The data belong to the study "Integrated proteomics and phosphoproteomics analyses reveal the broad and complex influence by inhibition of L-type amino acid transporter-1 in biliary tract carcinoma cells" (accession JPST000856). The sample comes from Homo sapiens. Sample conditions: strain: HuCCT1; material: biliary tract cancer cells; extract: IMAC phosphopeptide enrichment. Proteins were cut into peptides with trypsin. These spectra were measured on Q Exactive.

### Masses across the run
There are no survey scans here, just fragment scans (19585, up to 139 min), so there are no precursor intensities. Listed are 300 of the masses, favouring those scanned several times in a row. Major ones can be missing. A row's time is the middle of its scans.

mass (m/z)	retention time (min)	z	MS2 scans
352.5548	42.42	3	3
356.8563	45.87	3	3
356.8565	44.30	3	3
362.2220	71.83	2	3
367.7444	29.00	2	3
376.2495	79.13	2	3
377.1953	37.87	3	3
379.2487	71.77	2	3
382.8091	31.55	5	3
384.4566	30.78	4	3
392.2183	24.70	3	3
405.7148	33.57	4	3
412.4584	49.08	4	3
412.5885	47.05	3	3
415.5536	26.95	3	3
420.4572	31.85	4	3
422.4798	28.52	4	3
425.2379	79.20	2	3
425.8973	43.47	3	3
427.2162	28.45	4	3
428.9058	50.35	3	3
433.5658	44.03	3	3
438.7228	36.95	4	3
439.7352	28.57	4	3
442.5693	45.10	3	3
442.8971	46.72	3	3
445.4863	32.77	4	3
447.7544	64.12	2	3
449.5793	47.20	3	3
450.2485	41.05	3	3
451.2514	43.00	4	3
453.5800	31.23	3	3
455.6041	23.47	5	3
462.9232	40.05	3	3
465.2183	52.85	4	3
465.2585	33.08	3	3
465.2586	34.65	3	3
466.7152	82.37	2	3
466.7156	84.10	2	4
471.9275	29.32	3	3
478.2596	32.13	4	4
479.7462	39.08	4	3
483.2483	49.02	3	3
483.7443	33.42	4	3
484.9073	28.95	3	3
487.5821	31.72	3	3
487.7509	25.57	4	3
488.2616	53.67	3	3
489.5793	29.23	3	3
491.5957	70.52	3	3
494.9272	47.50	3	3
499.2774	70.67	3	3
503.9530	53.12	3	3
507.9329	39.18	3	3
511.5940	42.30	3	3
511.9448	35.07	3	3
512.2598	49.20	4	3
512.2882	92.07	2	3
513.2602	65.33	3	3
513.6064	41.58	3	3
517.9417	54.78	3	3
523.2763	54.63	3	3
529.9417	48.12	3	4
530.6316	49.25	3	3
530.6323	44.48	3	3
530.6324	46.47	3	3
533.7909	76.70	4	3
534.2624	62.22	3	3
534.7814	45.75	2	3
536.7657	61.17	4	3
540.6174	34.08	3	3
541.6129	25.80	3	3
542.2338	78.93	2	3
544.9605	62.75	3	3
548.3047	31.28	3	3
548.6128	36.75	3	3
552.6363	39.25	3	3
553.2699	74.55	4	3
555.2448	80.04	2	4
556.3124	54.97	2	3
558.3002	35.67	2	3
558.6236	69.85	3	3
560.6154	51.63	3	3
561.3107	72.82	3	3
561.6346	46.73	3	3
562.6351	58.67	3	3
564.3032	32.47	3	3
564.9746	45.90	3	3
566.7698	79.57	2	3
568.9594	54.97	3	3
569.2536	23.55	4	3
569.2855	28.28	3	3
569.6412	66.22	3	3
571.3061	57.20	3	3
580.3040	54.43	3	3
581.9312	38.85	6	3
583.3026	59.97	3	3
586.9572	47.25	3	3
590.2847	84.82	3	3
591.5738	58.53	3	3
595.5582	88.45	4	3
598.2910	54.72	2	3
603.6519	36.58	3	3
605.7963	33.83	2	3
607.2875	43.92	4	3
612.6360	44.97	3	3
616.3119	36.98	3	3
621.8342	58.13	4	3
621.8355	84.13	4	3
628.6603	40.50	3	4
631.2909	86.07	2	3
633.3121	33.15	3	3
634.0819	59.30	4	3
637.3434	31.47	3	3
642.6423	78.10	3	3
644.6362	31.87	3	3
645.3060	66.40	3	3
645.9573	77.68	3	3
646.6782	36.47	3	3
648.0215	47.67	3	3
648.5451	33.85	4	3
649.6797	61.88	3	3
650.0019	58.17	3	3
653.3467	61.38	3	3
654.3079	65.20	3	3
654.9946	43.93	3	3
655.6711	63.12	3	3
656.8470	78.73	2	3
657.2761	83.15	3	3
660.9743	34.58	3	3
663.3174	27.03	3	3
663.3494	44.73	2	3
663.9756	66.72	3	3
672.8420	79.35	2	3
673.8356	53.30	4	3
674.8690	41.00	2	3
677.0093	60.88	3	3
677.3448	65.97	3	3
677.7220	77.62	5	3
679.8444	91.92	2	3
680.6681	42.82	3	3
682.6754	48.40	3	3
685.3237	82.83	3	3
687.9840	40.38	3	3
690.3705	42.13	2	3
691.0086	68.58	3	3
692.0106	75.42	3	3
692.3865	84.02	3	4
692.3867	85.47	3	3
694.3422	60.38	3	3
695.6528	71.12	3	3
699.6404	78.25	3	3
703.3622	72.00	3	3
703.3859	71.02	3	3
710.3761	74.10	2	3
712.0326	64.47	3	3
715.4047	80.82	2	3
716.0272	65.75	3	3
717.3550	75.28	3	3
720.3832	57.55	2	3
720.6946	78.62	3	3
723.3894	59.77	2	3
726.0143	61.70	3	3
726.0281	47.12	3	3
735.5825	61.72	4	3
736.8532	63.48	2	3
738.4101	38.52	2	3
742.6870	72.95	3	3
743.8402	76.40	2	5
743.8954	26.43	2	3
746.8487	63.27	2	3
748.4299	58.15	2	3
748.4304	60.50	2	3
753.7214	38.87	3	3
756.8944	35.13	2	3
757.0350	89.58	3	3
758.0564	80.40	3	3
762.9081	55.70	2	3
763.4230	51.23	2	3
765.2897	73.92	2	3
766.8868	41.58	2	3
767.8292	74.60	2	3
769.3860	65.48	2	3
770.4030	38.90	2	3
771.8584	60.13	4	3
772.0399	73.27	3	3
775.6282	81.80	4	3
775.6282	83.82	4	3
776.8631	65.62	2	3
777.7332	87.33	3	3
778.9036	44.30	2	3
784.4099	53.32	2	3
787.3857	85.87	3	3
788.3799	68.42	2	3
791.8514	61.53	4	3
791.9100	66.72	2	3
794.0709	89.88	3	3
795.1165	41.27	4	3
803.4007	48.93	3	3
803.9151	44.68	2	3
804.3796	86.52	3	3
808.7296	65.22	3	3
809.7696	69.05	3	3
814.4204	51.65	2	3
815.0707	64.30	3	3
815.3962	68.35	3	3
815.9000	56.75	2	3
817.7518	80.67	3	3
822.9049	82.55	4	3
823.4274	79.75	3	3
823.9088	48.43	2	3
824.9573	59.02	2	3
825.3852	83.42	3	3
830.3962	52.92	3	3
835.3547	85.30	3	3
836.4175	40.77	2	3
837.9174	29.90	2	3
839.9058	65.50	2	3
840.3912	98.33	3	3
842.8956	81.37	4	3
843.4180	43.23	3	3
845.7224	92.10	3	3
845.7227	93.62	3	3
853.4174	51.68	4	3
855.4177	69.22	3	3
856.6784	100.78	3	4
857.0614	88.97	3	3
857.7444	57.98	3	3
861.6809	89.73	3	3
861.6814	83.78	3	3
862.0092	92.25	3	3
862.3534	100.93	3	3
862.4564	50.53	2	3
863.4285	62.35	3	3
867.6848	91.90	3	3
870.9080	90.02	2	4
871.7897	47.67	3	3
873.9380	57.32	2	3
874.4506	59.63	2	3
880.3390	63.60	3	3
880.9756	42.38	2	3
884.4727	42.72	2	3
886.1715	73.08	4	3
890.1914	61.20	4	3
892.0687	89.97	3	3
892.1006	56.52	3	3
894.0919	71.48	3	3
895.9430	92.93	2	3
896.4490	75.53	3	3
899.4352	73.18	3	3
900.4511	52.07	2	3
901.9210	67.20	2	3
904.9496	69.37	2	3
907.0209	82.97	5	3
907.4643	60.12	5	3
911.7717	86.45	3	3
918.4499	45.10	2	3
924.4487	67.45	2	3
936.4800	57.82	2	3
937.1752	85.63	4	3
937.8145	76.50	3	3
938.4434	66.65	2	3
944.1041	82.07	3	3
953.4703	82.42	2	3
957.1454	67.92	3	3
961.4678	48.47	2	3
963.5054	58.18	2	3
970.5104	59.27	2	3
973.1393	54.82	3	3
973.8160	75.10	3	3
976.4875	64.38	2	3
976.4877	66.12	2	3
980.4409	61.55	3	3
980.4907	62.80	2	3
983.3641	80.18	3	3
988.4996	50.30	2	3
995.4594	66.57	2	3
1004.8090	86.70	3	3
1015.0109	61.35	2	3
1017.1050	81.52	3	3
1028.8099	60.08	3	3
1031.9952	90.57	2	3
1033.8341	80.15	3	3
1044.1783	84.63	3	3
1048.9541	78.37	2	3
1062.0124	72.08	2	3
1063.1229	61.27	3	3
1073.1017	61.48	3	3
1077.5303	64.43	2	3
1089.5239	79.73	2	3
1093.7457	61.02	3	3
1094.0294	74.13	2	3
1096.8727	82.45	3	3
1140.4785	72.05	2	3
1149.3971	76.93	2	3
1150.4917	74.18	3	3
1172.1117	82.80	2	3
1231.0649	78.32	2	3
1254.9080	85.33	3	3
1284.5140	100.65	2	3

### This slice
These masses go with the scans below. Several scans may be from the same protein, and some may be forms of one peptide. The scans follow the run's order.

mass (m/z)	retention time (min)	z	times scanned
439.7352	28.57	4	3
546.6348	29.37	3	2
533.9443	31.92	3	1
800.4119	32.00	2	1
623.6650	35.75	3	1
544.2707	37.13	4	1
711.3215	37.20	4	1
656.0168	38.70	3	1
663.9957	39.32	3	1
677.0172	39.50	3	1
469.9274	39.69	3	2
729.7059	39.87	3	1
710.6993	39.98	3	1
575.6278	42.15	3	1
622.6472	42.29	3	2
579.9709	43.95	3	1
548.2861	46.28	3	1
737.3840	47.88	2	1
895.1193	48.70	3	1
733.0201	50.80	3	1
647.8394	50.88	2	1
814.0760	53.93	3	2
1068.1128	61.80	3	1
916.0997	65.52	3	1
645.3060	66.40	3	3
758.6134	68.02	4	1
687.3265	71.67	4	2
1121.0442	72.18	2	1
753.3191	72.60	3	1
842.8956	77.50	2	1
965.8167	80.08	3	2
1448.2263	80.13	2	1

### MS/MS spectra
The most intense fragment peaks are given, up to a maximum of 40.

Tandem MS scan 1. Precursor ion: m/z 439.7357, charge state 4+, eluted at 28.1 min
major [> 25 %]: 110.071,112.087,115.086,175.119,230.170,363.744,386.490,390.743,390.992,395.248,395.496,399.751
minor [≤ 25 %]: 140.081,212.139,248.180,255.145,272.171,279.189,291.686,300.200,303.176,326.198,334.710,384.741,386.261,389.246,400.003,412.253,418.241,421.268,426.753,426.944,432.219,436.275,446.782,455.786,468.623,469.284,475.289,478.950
Rank 1: [TMT6plex]-RGRS[Phospho]PS[Phospho]PK[TMT6plex]PR (confidence 99%)
Identified fragments:
* 112.087 = imm(R-NH3)
* 175.119 = y1
* 230.170 = tag ion
* 255.145 = y2-NH3
* 272.171 = y2
* 291.686 = b3-NH3++
* 300.200 = b3++
* 334.710 = b4-H3PO4++
* 363.744 = y4++
* 446.782 = y6-H3PO4++

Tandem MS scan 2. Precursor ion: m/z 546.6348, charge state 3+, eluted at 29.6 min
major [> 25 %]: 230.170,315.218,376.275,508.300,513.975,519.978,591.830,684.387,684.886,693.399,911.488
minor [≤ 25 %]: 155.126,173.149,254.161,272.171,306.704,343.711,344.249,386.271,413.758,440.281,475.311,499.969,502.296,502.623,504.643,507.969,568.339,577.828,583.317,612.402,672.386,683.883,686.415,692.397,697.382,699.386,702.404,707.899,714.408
Rank 1: [TMT6plex]-RAQEQS[Phospho]PRK[TMT6plex] (confidence 99%)
Identified fragments:
* 230.170 = tag ion
* 306.704 = y3-NH3++
* 315.218 = y3++
* 376.275 = y1
* 386.271 = b1
* 413.758 = y5-H3PO4++
* 440.281 = b2-NH3
* 513.975 = parent-H3PO4+++
* 568.339 = b3-NH3
* 577.828 = y8-H3PO4++
* 612.402 = y3-NH3
* 686.415 = a4
* 697.382 = b4-NH3
* 714.408 = b4
* 911.488 = b6-H3PO4

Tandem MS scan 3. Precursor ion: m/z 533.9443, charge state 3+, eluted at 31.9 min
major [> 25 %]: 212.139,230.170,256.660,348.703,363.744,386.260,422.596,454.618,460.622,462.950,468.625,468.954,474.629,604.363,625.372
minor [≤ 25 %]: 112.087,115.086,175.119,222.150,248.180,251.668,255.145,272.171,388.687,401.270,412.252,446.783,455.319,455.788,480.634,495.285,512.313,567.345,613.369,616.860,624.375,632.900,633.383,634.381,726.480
Relative to scan 1, this peptide measures about 156.10 Da lighter. Recurring here: scan 1's y1, y2 and y4++. Shifted by that mass, divided by the ion's charge: scan 1's b3++ to 222.150 (b2++ here).
Rank 1: [TMT6plex]-GRS[Phospho]PS[Phospho]PK[TMT6plex]PR (confidence 99%)
Identified fragments:
* 112.087 = imm(R-NH3)
* 175.119 = y1
* 222.150 = b2++
* 230.170 = tag ion
* 255.145 = y2-NH3
* 256.660 = b3-H3PO4++
* 272.171 = y2
* 363.744 = y4++
* 388.687 = b5-H3PO4++
* 446.783 = y6-H3PO4++
* 512.313 = b3-H3PO4
* 726.480 = y4

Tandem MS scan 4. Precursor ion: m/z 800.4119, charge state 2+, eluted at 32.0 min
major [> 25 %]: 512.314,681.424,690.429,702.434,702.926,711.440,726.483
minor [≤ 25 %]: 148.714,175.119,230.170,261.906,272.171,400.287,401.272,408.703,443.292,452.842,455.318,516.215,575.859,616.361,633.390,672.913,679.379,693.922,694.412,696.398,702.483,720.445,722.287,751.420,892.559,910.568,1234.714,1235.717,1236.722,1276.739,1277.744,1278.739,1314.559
The same neutral mass as scan 3, at another charge and at about the same time. Shared peaks include scan 3's y1, y2 and y4.
Rank 1: [TMT6plex]-GRS[Phospho]PS[Phospho]PK[TMT6plex]PR (confidence 99%)
Identified fragments:
* 175.119 = y1
* 230.170 = tag ion
* 272.171 = y2
* 443.292 = b2
* 512.314 = b3-H3PO4
* 726.483 = y4
* 751.420 = parent-H3PO4++
* 892.559 = y6-H3PO4

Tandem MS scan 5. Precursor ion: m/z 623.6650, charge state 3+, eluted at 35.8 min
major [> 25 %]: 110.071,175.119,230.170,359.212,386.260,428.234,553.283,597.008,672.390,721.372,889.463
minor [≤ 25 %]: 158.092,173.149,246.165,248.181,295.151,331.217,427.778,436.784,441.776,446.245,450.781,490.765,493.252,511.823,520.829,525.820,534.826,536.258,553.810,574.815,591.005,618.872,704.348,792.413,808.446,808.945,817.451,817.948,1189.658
Rank 1: [TMT6plex]-ES[Phospho]PK[TMT6plex]PAPAPGSHR (confidence 99%)
Identified fragments:
* 110.071 = imm(H)
* 158.092 = y1-NH3
* 175.119 = y1
* 230.170 = tag ion
* 295.151 = y2-NH3
* 331.217 = a1
* 359.212 = b1
* 428.234 = b2-H3PO4
* 441.776 = b4-H3PO4++
* 490.765 = b4++
* 525.820 = b6-H3PO4++
* 536.258 = y5-NH3
* 553.283 = y5
* 591.005 = parent-H3PO4+++
* 672.390 = y11++
* 704.348 = y7-NH3
* 721.372 = y7
* 792.413 = y8
* 889.463 = y9

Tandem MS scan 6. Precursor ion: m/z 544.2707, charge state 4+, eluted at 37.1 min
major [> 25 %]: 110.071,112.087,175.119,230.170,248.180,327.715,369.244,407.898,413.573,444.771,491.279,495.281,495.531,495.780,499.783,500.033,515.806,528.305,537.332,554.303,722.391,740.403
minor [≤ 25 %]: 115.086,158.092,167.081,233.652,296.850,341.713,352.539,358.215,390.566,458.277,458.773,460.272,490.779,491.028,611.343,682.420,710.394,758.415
Rank 1: [TMT6plex]-RPAQPHRPS[Phospho]PASS[Phospho]LQR (confidence 45%); else [TMT6plex]-RPAQPHRPS[Phospho]PAS[Phospho]SLQR (confidence 40%)
Identified fragments for the leading candidate:
* 110.071 = imm(H)
* 112.087 = imm(R-NH3)
* 158.092 = y1-NH3
* 175.119 = y1
* 230.170 = tag ion
* 233.652 = b2-NH3++
* 341.713 = b4++
* 358.215 = b7+++
* 390.566 = b8+++
* 458.773 = b6++
* 528.305 = b7-NH3++
* 537.332 = b3-NH3
* 682.420 = b4
* 740.403 = y7-H3PO4

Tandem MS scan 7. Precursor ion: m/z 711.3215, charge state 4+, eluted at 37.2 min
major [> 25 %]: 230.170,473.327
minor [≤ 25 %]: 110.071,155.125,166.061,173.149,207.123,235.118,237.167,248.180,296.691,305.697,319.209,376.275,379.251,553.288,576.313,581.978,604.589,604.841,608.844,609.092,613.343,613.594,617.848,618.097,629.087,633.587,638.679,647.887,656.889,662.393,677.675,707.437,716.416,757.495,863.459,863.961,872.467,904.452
Rank 1: [TMT6plex]-SK[TMT6plex]T[Phospho]PSRQSHS[Phospho]S[Phospho]SS[Phospho]PHPK[TMT6plex] (confidence 20%); else [TMT6plex]-SK[TMT6plex]T[Phospho]PSRQSHS[Phospho]SS[Phospho]S[Phospho]PHPK[TMT6plex] (confidence 15%); else [TMT6plex]-SK[TMT6plex]T[Phospho]PSRQSHSS[Phospho]S[Phospho]S[Phospho]PHPK[TMT6plex] (confidence 15%); else [TMT6plex]-SK[TMT6plex]T[Phospho]PSRQSHS[Phospho]S[Phospho]S[Phospho]SPHPK[TMT6plex] (confidence 5%)
Identified fragments for the leading candidate:
* 110.071 = imm(H)
* 207.123 = int PH-CO
* 230.170 = tag ion
* 235.118 = int PH
* 237.167 = y2++
* 305.697 = y3++
* 376.275 = y1
* 379.251 = b3-H3PO4++
* 473.327 = y2
* 656.889 = b8-H3PO4++
* 707.437 = y4
* 757.495 = b3-H3PO4

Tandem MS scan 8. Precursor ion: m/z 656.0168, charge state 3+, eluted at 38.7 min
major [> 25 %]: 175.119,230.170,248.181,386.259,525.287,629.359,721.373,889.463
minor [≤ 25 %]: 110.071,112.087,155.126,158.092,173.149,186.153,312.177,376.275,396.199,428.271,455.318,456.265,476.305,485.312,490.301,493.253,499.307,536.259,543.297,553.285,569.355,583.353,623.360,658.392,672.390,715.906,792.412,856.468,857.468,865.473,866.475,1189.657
Compared with scan 5, this peptide measures about 97.06 Da heavier. The peaks in common include scan 5's y1, y5, y7, y8, y9 and y11++. Shifted by that mass: that scan's b1 to 456.265 (b2 here).
Rank 1: [TMT6plex]-PES[Phospho]PK[TMT6plex]PAPAPGSHR (confidence 99%)
Identified fragments:
* 110.071 = imm(H)
* 112.087 = imm(R-NH3)
* 158.092 = y1-NH3
* 175.119 = y1
* 230.170 = tag ion
* 312.177 = y2
* 428.271 = a2
* 455.318 = int PK[TMT6plex]
* 456.265 = b2
* 490.301 = b5-H3PO4++
* 525.287 = b3-H3PO4
* 536.259 = y5-NH3
* 553.285 = y5
* 623.360 = parent-H3PO4+++
* 658.392 = b9-H3PO4++
* 672.390 = y11++
* 721.373 = y7
* 792.412 = y8
* 889.463 = y9

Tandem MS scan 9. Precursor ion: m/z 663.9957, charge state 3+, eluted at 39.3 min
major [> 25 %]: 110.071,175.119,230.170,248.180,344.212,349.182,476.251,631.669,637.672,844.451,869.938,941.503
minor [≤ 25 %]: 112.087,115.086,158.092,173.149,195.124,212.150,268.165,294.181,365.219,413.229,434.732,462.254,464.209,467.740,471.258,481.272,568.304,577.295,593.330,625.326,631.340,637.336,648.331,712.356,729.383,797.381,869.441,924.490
Rank 1: [TMT6plex]-NHSGSRT[Phospho]PPVALNSSR selected as M+1 (confidence 80%)
Identified fragments:
* 110.071 = imm(H)
* 112.087 = imm(R-NH3)
* 158.092 = y1-NH3
* 175.119 = y1
* 230.170 = tag ion
* 268.165 = int PVA
* 294.181 = int PPV
* 344.212 = b1
* 349.182 = y3
* 365.219 = int PPVA
* 413.229 = y8-H2O++
* 434.732 = b6++
* 462.254 = y9-NH3++
* 476.251 = b7-H3PO4++
* 481.272 = b2
* 568.304 = b3
* 625.326 = b4
* 712.356 = b5
* 729.383 = y7-NH3

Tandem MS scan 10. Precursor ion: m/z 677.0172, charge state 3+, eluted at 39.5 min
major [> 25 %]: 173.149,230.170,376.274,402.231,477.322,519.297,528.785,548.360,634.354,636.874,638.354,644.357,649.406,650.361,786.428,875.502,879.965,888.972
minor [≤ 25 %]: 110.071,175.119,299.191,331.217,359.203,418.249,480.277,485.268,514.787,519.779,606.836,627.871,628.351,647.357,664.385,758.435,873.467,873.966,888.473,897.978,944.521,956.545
Rank 1: [TMT6plex]-TSTQRPSS[Phospho]PETATK[TMT6plex] (confidence 65%); else [TMT6plex]-TSTQRPS[Phospho]SPETATK[TMT6plex] (confidence 35%)
Identified fragments for the leading candidate:
* 230.170 = tag ion
* 331.217 = b1
* 376.274 = y1
* 402.231 = b5++
* 418.249 = b2
* 477.322 = y2
* 485.268 = b7-H2O++
* 519.297 = b3
* 528.785 = b8-H3PO4++
* 548.360 = y3
* 644.357 = parent-H3PO4+++
* 647.357 = b4
* 649.406 = y4
* 786.428 = b5-NH3
* 875.502 = y6
* 944.521 = y7-H3PO4

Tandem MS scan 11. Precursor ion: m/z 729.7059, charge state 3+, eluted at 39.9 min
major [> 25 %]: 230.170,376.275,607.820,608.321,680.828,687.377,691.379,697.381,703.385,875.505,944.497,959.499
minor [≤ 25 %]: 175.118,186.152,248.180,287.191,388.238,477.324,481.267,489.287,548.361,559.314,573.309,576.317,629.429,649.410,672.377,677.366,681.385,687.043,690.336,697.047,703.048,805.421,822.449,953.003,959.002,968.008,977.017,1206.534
Rank 1: [TMT6plex]-GTTSTQRPSS[Phospho]PETATK[TMT6plex] (confidence 95%)
Identified fragments:
* 230.170 = tag ion
* 287.191 = b1
* 376.275 = y1
* 388.238 = b2
* 477.324 = y2
* 481.267 = b7++
* 489.287 = b3
* 548.361 = y3
* 573.309 = b9++
* 576.317 = b4
* 607.820 = b10-H3PO4++
* 608.321 = b10-H3PO4++ 13C
* 649.410 = y4
* 677.366 = b5
* 697.047 = parent-H3PO4+++
* 805.421 = b6
* 875.505 = y6
* 944.497 = b7-NH3

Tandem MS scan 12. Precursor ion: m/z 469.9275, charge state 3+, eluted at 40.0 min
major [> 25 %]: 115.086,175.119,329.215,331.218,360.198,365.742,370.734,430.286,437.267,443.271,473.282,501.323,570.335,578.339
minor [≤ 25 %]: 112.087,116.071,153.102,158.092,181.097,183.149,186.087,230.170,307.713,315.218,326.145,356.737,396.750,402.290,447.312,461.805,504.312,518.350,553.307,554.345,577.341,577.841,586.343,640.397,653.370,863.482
Rank 1: [TMT6plex]-TVART[Phospho]PLGQR (confidence 99%)
Identified fragments:
* 112.087 = imm(R-NH3)
* 158.092 = y1-NH3
* 175.119 = y1
* 186.087 = int GQ
* 230.170 = tag ion
* 329.215 = b4++
* 331.218 = b1
* 360.198 = y3
* 370.734 = b5-H3PO4++
* 402.290 = a2
* 430.286 = b2
* 437.267 = parent-H3PO4+++
* 473.282 = y4
* 501.323 = b3
* 504.312 = b8-H3PO4++
* 570.335 = y5
* 640.397 = b4-NH3
* 653.370 = y6-H3PO4

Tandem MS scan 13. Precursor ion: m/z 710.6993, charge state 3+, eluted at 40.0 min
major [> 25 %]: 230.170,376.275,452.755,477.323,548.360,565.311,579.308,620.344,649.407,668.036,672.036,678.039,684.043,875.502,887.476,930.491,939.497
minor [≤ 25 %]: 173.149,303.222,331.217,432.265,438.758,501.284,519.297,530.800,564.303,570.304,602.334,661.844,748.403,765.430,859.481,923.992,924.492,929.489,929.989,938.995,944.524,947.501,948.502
Compared with scan 11, the neutral mass is about 57.02 Da lighter. Recurring here: that scan's y1, y2, y3, y4 and y6. Shifted by that mass: that scan's b2 to 331.217 (b1 here), b3 to 432.265 (b2 here), b4 to 519.297 (b3 here), b5 to 620.344 (b4 here), b6 to 748.403 (b5 here).
Rank 1: [TMT6plex]-TTSTQRPSS[Phospho]PETATK[TMT6plex] (confidence 95%)
Identified fragments:
* 230.170 = tag ion
* 303.222 = a1
* 331.217 = b1
* 376.275 = y1
* 432.265 = b2
* 452.755 = b6++
* 477.323 = y2
* 501.284 = b7++
* 519.297 = b3
* 548.360 = y3
* 579.308 = b9-H3PO4++
* 602.334 = b4-H2O
* 620.344 = b4
* 649.407 = y4
* 678.039 = parent-H3PO4+++
* 748.403 = b5
* 875.502 = y6
* 887.476 = b6-NH3
* 944.524 = y7-H3PO4

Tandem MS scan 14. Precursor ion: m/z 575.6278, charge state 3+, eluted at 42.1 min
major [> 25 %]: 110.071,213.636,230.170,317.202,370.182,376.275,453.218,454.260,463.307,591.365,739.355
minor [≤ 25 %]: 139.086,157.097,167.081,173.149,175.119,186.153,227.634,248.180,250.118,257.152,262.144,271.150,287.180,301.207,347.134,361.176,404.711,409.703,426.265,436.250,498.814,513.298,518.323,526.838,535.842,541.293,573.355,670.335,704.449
Rank 1: [TMT6plex]-SHSES[Phospho]PSLQSK[TMT6plex] (confidence 99%)
Identified fragments:
* 110.071 = imm(H)
* 227.634 = b2++
* 230.170 = tag ion
* 262.144 = b3-H2O++
* 271.150 = b3++
* 287.180 = y3-H2O++
* 317.202 = b1
* 370.182 = b5-H3PO4++
* 376.275 = y1
* 426.265 = a2
* 436.250 = b2-H2O
* 454.260 = b2
* 463.307 = y2
* 513.298 = a3
* 541.293 = b3
* 573.355 = y3-H2O
* 591.365 = y3
* 670.335 = b4
* 704.449 = y4
* 739.355 = b5-H3PO4

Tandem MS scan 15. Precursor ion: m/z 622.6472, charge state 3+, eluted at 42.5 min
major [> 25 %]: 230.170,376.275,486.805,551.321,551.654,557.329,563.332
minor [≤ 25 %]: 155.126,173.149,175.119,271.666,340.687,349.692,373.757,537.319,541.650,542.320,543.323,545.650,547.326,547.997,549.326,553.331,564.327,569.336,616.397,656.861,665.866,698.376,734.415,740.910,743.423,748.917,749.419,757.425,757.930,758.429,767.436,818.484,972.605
Rank 1: [TMT6plex]-SS[Phospho]RSS[Phospho]PELTRK[TMT6plex] (confidence 30%); else [TMT6plex]-S[Phospho]SRSS[Phospho]PELTRK[TMT6plex] (confidence 30%); else [TMT6plex]-S[Phospho]SRS[Phospho]SPELTRK[TMT6plex] (confidence 10%); else [TMT6plex]-SS[Phospho]RS[Phospho]SPELTRK[TMT6plex] (confidence 10%)
Identified fragments for the leading candidate:
* 230.170 = tag ion
* 271.666 = b3-H3PO4++
* 373.757 = y4++
* 376.275 = y1
* 486.805 = y6++
* 542.320 = b3-H3PO4
* 616.397 = y3-NH3
* 972.605 = y6

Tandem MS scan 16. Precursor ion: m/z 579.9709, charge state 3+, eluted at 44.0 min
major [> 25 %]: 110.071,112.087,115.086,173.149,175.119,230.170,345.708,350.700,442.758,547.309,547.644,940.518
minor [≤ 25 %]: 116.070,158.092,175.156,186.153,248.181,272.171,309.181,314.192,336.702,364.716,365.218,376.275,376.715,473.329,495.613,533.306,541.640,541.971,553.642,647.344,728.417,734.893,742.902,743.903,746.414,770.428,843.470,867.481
Rank 1: [TMT6plex]-SGSRT[Phospho]PPVALNSSR (confidence 85%)
Identified fragments:
* 112.087 = imm(R-NH3)
* 158.092 = y1-NH3
* 175.119 = y1
* 230.170 = tag ion
* 309.181 = b4++
* 350.700 = b5-H3PO4++
* 365.218 = int PPVA
* 547.309 = parent-H3PO4+++
* 547.644 = parent-H3PO4+++ 13C
* 647.344 = y6
* 746.414 = y7
* 843.470 = y8
* 940.518 = y9

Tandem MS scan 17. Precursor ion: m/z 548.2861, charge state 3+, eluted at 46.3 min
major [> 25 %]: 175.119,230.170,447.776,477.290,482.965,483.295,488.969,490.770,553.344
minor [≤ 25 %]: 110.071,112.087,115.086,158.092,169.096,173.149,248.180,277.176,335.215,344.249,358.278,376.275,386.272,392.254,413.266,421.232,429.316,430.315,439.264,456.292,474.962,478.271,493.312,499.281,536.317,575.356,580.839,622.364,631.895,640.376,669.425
Rank 1: [TMT6plex]-RS[Phospho]LTRS[Phospho]PPAIR (confidence 60%); else [TMT6plex]-RSLT[Phospho]RS[Phospho]PPAIR (confidence 35%)
Identified fragments for the leading candidate:
* 112.087 = imm(R-NH3)
* 158.092 = y1-NH3
* 175.119 = y1
* 230.170 = tag ion
* 277.176 = y5++
* 335.215 = b4-H3PO4++
* 358.278 = a1
* 386.272 = b1
* 413.266 = b5-H3PO4++
* 439.264 = y4-NH3
* 456.292 = y4
* 536.317 = y5-NH3
* 553.344 = y5
* 622.364 = y6-H3PO4
* 669.425 = b4-H3PO4

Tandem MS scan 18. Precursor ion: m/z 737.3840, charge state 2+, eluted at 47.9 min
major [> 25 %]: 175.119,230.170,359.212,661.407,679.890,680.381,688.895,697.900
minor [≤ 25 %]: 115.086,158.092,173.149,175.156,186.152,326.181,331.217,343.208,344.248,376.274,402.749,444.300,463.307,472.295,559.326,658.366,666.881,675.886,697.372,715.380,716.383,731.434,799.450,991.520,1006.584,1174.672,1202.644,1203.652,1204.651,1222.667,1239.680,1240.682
Rank 1: [TMT6plex]-EISSS[Phospho]PTSK[TMT6plex] (confidence 70%); else [TMT6plex]-EISS[Phospho]SPTSK[TMT6plex] (confidence 25%)
Identified fragments for the leading candidate:
* 230.170 = tag ion
* 331.217 = a1
* 359.212 = b1
* 376.274 = y1
* 444.300 = a2
* 463.307 = y2
* 472.295 = b2
* 559.326 = b3
* 661.407 = y4
* 715.380 = b5-H3PO4

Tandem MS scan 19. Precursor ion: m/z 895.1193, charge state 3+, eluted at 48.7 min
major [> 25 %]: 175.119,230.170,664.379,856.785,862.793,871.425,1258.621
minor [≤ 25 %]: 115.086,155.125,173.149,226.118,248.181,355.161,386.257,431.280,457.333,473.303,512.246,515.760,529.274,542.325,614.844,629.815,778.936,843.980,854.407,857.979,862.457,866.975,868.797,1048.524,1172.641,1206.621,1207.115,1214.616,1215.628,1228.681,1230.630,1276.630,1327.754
Rank 1: [TMT6plex]-SRS[Phospho]GSSQELDVK[TMT6plex]PSASPQER (confidence 50%); else [TMT6plex]-SRSGS[Phospho]SQELDVK[TMT6plex]PSASPQER (confidence 20%); else [TMT6plex]-SRSGSS[Phospho]QELDVK[TMT6plex]PSASPQER (confidence 15%)
Identified fragments for the leading candidate:
* 175.119 = y1
* 226.118 = int PQ
* 230.170 = tag ion
* 355.161 = int PQE
* 457.333 = int VK[TMT6plex]
* 473.303 = b2
* 512.246 = y4-NH3
* 515.760 = b8-H3PO4++
* 529.274 = y4
* 542.325 = b3-H3PO4
* 614.844 = y9++
* 629.815 = b10-H3PO4++
* 664.379 = y10++
* 854.407 = y8-NH3
* 857.979 = b12-H3PO4++
* 862.457 = parent-H3PO4+++
* 862.793 = parent-H3PO4+++ 13C
* 871.425 = y8
* 1228.681 = y9
* 1258.621 = b10-H3PO4
* 1327.754 = y10

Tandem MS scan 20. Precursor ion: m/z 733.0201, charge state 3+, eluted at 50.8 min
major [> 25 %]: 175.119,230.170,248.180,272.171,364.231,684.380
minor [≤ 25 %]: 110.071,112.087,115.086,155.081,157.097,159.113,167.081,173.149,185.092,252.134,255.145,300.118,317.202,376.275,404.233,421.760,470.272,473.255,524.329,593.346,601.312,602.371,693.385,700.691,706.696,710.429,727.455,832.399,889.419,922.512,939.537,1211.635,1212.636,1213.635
Rank 1: [TMT6plex]-SSS[Phospho]QSGSGPSSPDSVLRPR (confidence 40%); else [TMT6plex]-SSSQSGSGPSS[Phospho]PDSVLRPR (confidence 25%); else [TMT6plex]-SSSQS[Phospho]GSGPSSPDSVLRPR (confidence 15%); else [TMT6plex]-SSSQSGS[Phospho]GPSSPDSVLRPR (confidence 10%)
Identified fragments for the leading candidate:
* 112.087 = imm(R-NH3)
* 175.119 = y1
* 230.170 = tag ion
* 255.145 = y2-NH3
* 272.171 = y2
* 300.118 = int SPD
* 317.202 = b1
* 364.231 = y6++
* 404.233 = b2
* 470.272 = y8++
* 473.255 = b3-H3PO4
* 524.329 = y4-NH3
* 601.312 = b4-H3PO4
* 710.429 = y6-NH3
* 727.455 = y6
* 832.399 = b7-H3PO4
* 889.419 = b8-H3PO4
* 922.512 = y8-NH3
* 939.537 = y8

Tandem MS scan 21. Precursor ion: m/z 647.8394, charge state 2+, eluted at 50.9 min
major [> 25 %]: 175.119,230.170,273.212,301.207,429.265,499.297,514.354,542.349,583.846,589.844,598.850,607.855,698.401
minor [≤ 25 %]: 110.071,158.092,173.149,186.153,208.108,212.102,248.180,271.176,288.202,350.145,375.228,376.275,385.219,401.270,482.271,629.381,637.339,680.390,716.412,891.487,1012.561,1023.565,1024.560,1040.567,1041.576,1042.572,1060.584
Rank 1: [TMT6plex]-AQISS[Phospho]PNLR (confidence 98%)
Identified fragments:
* 158.092 = y1-NH3
* 175.119 = y1
* 212.102 = int PN
* 230.170 = tag ion
* 271.176 = y2-NH3
* 273.212 = a1
* 288.202 = y2
* 301.207 = b1
* 385.219 = y3-NH3
* 401.270 = a2
* 429.265 = b2
* 482.271 = y4-NH3
* 499.297 = y4
* 514.354 = a3
* 542.349 = b3
* 598.850 = parent-H3PO4++
* 629.381 = b4
* 698.401 = b5-H3PO4

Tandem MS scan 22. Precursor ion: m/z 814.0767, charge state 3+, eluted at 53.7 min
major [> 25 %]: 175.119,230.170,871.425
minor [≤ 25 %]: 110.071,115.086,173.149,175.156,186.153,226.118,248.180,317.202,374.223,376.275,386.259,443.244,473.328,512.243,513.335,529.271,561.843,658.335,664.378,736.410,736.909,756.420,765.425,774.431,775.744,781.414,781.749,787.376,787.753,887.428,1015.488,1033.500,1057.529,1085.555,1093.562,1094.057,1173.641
Rank 1: [TMT6plex]-SGS[Phospho]SQELDVK[TMT6plex]PSASPQER (confidence 80%); else [TMT6plex]-SGSS[Phospho]QELDVK[TMT6plex]PSASPQER (confidence 15%)
Identified fragments for the leading candidate:
* 175.119 = y1
* 230.170 = tag ion
* 317.202 = b1
* 374.223 = b2
* 443.244 = b3-H3PO4
* 512.243 = y4-NH3
* 529.271 = y4
* 658.335 = b5-H3PO4
* 664.378 = y10++
* 736.410 = b10-H3PO4++
* 736.909 = b10-H3PO4++ 13C
* 781.414 = parent-H3PO4+++
* 781.749 = parent-H3PO4+++ 13C
* 787.376 = b6-H3PO4
* 871.425 = y8
* 1015.488 = b8-H3PO4

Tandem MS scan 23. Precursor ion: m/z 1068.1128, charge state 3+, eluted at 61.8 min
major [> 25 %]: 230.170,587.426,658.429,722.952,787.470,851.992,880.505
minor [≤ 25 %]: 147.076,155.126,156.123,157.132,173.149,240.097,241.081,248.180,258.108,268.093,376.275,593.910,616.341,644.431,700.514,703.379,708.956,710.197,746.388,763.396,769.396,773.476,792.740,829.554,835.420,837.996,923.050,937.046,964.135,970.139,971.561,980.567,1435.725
Rank 1: not identified

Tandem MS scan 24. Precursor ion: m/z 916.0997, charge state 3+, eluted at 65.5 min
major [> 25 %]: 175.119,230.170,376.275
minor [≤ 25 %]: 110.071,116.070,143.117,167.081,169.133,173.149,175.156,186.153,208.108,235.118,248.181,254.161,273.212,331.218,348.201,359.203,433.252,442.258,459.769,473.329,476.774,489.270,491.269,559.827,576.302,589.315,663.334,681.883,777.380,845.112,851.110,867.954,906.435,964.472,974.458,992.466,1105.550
Rank 1: [TMT6plex]-AGMSSNQSISS[Phospho]PVLDAVPRT[Phospho]PSR (confidence 60%); else [TMT6plex]-AGMSSNQSIS[Phospho]SPVLDAVPRT[Phospho]PSR (confidence 25%)
Identified fragments for the leading candidate:
* 175.119 = y1
* 230.170 = tag ion
* 273.212 = a1
* 348.201 = y6-H3PO4++
* 359.203 = y3
* 433.252 = y8-H3PO4++
* 489.270 = b3
* 576.302 = b4
* 663.334 = b5
* 777.380 = b6
* 964.472 = a8
* 974.458 = b8-H2O
* 992.466 = b8
* 1105.550 = b9

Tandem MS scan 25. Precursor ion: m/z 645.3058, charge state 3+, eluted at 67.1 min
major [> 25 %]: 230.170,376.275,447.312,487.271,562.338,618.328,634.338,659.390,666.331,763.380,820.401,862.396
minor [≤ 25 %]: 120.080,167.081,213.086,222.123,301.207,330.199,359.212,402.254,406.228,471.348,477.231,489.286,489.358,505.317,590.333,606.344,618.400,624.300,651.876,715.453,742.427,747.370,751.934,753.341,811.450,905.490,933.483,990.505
Rank 1: [TMT6plex]-SC[Carbamidomethyl]FESS[Phospho]PDPELK[TMT6plex] (confidence 70%); else [TMT6plex]-SC[Carbamidomethyl]FES[Phospho]SPDPELK[TMT6plex] (confidence 30%)
Identified fragments for the leading candidate:
* 120.080 = imm(F)
* 230.170 = tag ion
* 376.275 = y1
* 471.348 = y2-H2O
* 477.231 = b2
* 489.358 = y2
* 618.400 = y3
* 624.300 = b3
* 715.453 = y4
* 753.341 = b4

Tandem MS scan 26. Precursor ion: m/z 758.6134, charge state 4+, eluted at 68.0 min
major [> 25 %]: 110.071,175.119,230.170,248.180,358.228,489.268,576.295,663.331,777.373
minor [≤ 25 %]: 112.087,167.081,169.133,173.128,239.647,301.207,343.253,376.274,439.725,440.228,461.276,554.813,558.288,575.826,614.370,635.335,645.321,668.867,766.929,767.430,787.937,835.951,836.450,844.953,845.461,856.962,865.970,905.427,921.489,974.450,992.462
Rank 1: [TMT6plex]-AGMSSNQSISS[Phospho]PVLDAVPRT[Phospho]PSRER (confidence 45%); else [TMT6plex]-AGMSSNQSISS[Phospho]PVLDAVPRTPS[Phospho]RER (confidence 25%); else [TMT6plex]-AGMSSNQSIS[Phospho]SPVLDAVPRT[Phospho]PSRER (confidence 10%); else [TMT6plex]-AGMSSNQSIS[Phospho]SPVLDAVPRTPS[Phospho]RER (confidence 5%)
Identified fragments for the leading candidate:
* 112.087 = imm(R-NH3)
* 175.119 = y1
* 230.170 = tag ion
* 301.207 = b1
* 358.228 = b2
* 461.276 = a3
* 489.268 = b3
* 558.288 = y14+++
* 575.826 = y10-H3PO4++
* 576.295 = b4
* 635.335 = a5
* 645.321 = b5-H2O
* 663.331 = b5
* 777.373 = b6
* 787.937 = y14-H3PO4++
* 905.427 = b7
* 974.450 = b8-H2O
* 992.462 = b8

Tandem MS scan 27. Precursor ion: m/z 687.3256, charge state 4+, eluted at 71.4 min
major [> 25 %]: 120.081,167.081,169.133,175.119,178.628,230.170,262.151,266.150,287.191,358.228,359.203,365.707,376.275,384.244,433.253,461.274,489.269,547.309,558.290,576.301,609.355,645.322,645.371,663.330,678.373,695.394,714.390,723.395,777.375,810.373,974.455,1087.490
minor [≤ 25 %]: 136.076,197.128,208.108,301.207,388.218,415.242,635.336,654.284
Rank 1: [TMT6plex]-AGMSSNQSISS[Phospho]PVLDAVPRT[Phospho]PSR (confidence 55%); else [TMT6plex]-AGMSSNQS[Phospho]ISSPVLDAVPRT[Phospho]PSR (confidence 30%); else [TMT6plex]-AGMSSNQSIS[Phospho]SPVLDAVPRT[Phospho]PSR (confidence 15%)
Identified fragments for the leading candidate:
* 169.133 = int PV-CO
* 175.119 = y1
* 197.128 = int PV
* 230.170 = tag ion
* 262.151 = y2
* 301.207 = b1
* 358.228 = b2
* 359.203 = y3
* 433.253 = y8-H3PO4++
* 461.274 = a3
* 489.269 = b3
* 547.309 = y10-H3PO4++
* 558.290 = b4-H2O
* 576.301 = b4
* 635.336 = a5
* 645.322 = b5-H2O
* 645.371 = y12-H3PO4++
* 663.330 = b5
* 695.394 = y6-H3PO4
* 777.375 = b6
* 974.455 = b8-H2O

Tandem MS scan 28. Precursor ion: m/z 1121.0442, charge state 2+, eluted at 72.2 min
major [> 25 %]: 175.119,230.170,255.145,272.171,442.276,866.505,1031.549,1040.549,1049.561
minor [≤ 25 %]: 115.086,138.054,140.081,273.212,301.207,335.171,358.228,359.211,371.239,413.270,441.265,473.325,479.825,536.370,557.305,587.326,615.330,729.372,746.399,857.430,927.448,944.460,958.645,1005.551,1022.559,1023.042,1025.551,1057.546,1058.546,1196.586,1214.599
Rank 1: [TMT6plex]-AGM[Oxidation]SSNQSISS[Phospho]PVLDAVPR (confidence 55%); else [TMT6plex]-AGM[Oxidation]S[Phospho]SNQSISSPVLDAVPR (confidence 20%); else [TMT6plex]-AGM[Oxidation]SS[Phospho]NQSISSPVLDAVPR (confidence 10%); else [TMT6plex]-AGM[Oxidation]SSNQSIS[Phospho]SPVLDAVPR (confidence 10%)
Identified fragments for the leading candidate:
* 175.119 = y1
* 230.170 = tag ion
* 255.145 = y2-NH3
* 272.171 = y2
* 273.212 = a1
* 301.207 = b1
* 358.228 = b2
* 371.239 = y3
* 441.265 = b3-CH4SO
* 442.276 = y4
* 557.305 = y5
* 615.330 = b5-CH4SO
* 729.372 = b6-CH4SO
* 857.430 = b7-CH4SO
* 866.505 = y8
* 944.460 = b8-CH4SO
* 1022.559 = y10-H3PO4
* 1057.546 = b9-CH4SO
* 1058.546 = b9-CH4SO 13C

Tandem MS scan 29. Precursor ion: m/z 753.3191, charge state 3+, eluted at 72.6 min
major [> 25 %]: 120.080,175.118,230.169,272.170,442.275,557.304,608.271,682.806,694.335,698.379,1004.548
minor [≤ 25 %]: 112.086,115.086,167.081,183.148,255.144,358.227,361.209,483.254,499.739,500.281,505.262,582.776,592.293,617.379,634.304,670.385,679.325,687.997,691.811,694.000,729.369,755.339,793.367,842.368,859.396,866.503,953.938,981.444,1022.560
Rank 1: [TMT6plex]-MSC[Carbamidomethyl]FSRPS[Phospho]MS[Phospho]PTPLDR (confidence 95%)
Identified fragments:
* 112.086 = imm(R-NH3)
* 120.080 = imm(F)
* 175.118 = y1
* 230.169 = tag ion
* 361.209 = b1
* 483.254 = y4-NH3
* 499.739 = b6++
* 500.281 = y4
* 582.776 = b8-H3PO4++
* 608.271 = b3
* 698.379 = y6
* 755.339 = b4
* 842.368 = b5
* 981.444 = b6-NH3

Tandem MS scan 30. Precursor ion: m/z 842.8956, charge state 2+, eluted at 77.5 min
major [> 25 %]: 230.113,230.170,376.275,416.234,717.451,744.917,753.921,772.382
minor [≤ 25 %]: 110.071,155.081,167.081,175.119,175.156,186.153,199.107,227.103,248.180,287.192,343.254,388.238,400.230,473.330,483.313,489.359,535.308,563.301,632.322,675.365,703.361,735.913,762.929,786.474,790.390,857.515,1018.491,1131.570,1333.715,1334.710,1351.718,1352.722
Rank 1: [TMT6plex]-GEFS[Phospho]AS[Phospho]PMLK[TMT6plex] (confidence 99%)
Identified fragments:
* 230.170 = tag ion
* 287.192 = b1
* 376.275 = y1
* 388.238 = a2
* 416.234 = b2
* 489.359 = y2
* 535.308 = a3
* 563.301 = b3
* 632.322 = b4-H3PO4
* 703.361 = b5-H3PO4
* 717.451 = y4
* 786.474 = y5-H3PO4
* 857.515 = y6-H3PO4

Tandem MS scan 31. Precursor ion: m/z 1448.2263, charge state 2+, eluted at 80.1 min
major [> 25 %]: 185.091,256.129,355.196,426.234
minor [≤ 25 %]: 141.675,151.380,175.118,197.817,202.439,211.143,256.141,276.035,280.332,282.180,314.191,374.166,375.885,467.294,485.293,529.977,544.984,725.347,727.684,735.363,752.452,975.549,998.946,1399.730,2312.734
Rank 1: [Acetyl]-AAAVAAPLAAGGEEAAATTSVPGS[Phospho]PGLPGRR (confidence 85%)
Identified fragments:
* 175.118 = y1
* 185.091 = b2
* 211.143 = int PL
* 256.129 = b3
* 282.180 = int APL
* 314.191 = y2-NH3
* 355.196 = b4
* 426.234 = b5
* 485.293 = y4
* 752.452 = y7
* 975.549 = y10-H3PO4

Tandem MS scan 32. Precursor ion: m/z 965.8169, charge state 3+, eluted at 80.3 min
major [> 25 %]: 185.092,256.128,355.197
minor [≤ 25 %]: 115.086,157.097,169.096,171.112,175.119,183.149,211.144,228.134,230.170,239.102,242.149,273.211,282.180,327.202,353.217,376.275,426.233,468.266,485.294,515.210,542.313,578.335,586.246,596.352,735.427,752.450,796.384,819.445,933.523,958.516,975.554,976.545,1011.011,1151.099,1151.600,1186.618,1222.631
The same neutral mass as scan 31, in a different charge state and at about the same time. The peaks in common include that scan's b2, b3, b4, b5, y1, y4 and y7.
Rank 1: [Acetyl]-AAAVAAPLAAGGEEAAATTSVPGS[Phospho]PGLPGRR (confidence 60%); else [Acetyl]-AAAVAAPLAAGGEEAAATTS[Phospho]VPGSPGLPGRR (confidence 10%); else [Acetyl]-AAAVAAPLAAGGEEAAATT[Phospho]SVPGSPGLPGRR (confidence 10%); else [Acetyl]-AAAVAAPLAAGGEEAAAT[Phospho]TSVPGSPGLPGRR (confidence 10%)
Identified fragments for the leading candidate:
* 157.097 = a2
* 169.096 = int AP
* 171.112 = int AV
* 175.119 = y1
* 183.149 = int PL-CO
* 185.092 = b2
* 211.144 = int PL
* 228.134 = a3
* 242.149 = int AAV
* 256.128 = b3
* 282.180 = int APL
* 327.202 = a4
* 353.217 = int AAPL
* 355.197 = b4
* 426.233 = b5
* 468.266 = y4-NH3
* 485.294 = y4
* 578.335 = int PGLPGR
* 735.427 = y7-NH3
* 752.450 = y7
* 975.554 = y10-H3PO4
* 1151.099 = y25-H3PO4++
* 1151.600 = y25-H3PO4++ 13C
* 1186.618 = y26-H3PO4++

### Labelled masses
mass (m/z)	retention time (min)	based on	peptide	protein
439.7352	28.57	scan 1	[TMT6plex]-RGRS[Phospho]PS[Phospho]PK[TMT6plex]PR	SRRM2
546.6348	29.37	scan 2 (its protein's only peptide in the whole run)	[TMT6plex]-RAQEQS[Phospho]PRK[TMT6plex]	GLYR1 (rests on one peptide)
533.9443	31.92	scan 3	[TMT6plex]-GRS[Phospho]PS[Phospho]PK[TMT6plex]PR	SRRM2
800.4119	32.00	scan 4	[TMT6plex]-GRS[Phospho]PS[Phospho]PK[TMT6plex]PR	SRRM2
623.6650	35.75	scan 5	[TMT6plex]-ES[Phospho]PK[TMT6plex]PAPAPGSHR	SRRM2
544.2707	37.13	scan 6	[TMT6plex]-RPAQPHRPS[Phospho]PASS[Phospho]LQR (site uncertain)	SH3PXD2A
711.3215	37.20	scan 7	[TMT6plex]-SK[TMT6plex]T[Phospho]PSRQSHS[Phospho]S[Phospho]SS[Phospho]PHPK[TMT6plex] (only a guess)	SRRM2, if the peptide is right
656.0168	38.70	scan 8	[TMT6plex]-PES[Phospho]PK[TMT6plex]PAPAPGSHR	SRRM2
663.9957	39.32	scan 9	[TMT6plex]-NHSGSRT[Phospho]PPVALNSSR selected as M+1 (uncertain)	SRRM2, if the peptide is right
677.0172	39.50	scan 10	[TMT6plex]-TSTQRPSS[Phospho]PETATK[TMT6plex] (site uncertain)	SRRM2
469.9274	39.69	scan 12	[TMT6plex]-TVART[Phospho]PLGQR	SRRM2
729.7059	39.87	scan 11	[TMT6plex]-GTTSTQRPSS[Phospho]PETATK[TMT6plex]	SRRM2
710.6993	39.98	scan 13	[TMT6plex]-TTSTQRPSS[Phospho]PETATK[TMT6plex]	SRRM2
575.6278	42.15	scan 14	[TMT6plex]-SHSES[Phospho]PSLQSK[TMT6plex]	SRRM2
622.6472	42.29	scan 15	[TMT6plex]-SS[Phospho]RSS[Phospho]PELTRK[TMT6plex] (site uncertain)	SRRM2
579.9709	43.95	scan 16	[TMT6plex]-SGSRT[Phospho]PPVALNSSR	SRRM2
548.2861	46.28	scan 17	[TMT6plex]-RS[Phospho]LTRS[Phospho]PPAIR (site uncertain)	SRRM2
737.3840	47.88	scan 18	[TMT6plex]-EISSS[Phospho]PTSK[TMT6plex] (site uncertain)	SRRM2
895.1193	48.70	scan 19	[TMT6plex]-SRS[Phospho]GSSQELDVK[TMT6plex]PSASPQER (site uncertain)	SRRM2
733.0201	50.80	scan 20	[TMT6plex]-SSS[Phospho]QSGSGPSSPDSVLRPR (site uncertain)	LRCH4
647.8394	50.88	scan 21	[TMT6plex]-AQISS[Phospho]PNLR	SH3PXD2A
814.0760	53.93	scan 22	[TMT6plex]-SGS[Phospho]SQELDVK[TMT6plex]PSASPQER (site uncertain)	SRRM2
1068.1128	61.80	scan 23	unassigned	-
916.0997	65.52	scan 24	[TMT6plex]-AGMSSNQSISS[Phospho]PVLDAVPRT[Phospho]PSR (site uncertain)	SRRM2
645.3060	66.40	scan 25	[TMT6plex]-SC[Carbamidomethyl]FESS[Phospho]PDPELK[TMT6plex] (site uncertain)	SRRM2
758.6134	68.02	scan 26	[TMT6plex]-AGMSSNQSISS[Phospho]PVLDAVPRT[Phospho]PSRER (site uncertain)	SRRM2
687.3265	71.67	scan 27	[TMT6plex]-AGMSSNQSISS[Phospho]PVLDAVPRT[Phospho]PSR (site uncertain)	SRRM2
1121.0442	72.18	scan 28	[TMT6plex]-AGM[Oxidation]SSNQSISS[Phospho]PVLDAVPR (site uncertain)	SRRM2
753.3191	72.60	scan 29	[TMT6plex]-MSC[Carbamidomethyl]FSRPS[Phospho]MS[Phospho]PTPLDR	SRRM2
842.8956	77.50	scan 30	[TMT6plex]-GEFS[Phospho]AS[Phospho]PMLK[TMT6plex]	SRRM2
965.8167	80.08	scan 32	[Acetyl]-AAAVAAPLAAGGEEAAATTSVPGS[Phospho]PGLPGRR (site uncertain)	LRCH4
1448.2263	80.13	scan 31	[Acetyl]-AAAVAAPLAAGGEEAAATTSVPGS[Phospho]PGLPGRR	LRCH4

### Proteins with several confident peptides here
- Scans 1, 3, 4, 5, 8, 10, 11, 12, 13, 14, 15, 16, 17, 18, 19, 22, 24, 25, 26, 27, 28, 29 and 30: 21 peptides of Serine/arginine repetitive matrix protein 2 (SRRM2, Q9UQ35). These scans cover residues 314-329, 438-460, 871-882, 1079-1089, 1119-1128, 1394-1418, 1527-1556, 1690-1700, 1759-1768, 2066-2076 and 2100-2129 of its 2752 residues. Scans 7 and 9 may belong here too.
- Scans 6 and 21: 2 peptides of SH3 and PX domain-containing protein 2A (SH3PXD2A, Q5TCZ1). These scans cover residues 417-425 and 585-600 of its 1133 residues.
- Scans 20, 31 and 32: 2 peptides of Leucine-rich repeat and calponin homology domain-containing protein 4 (LRCH4, O75427). These scans cover residues 2-32 and 511-529 of its 683 residues.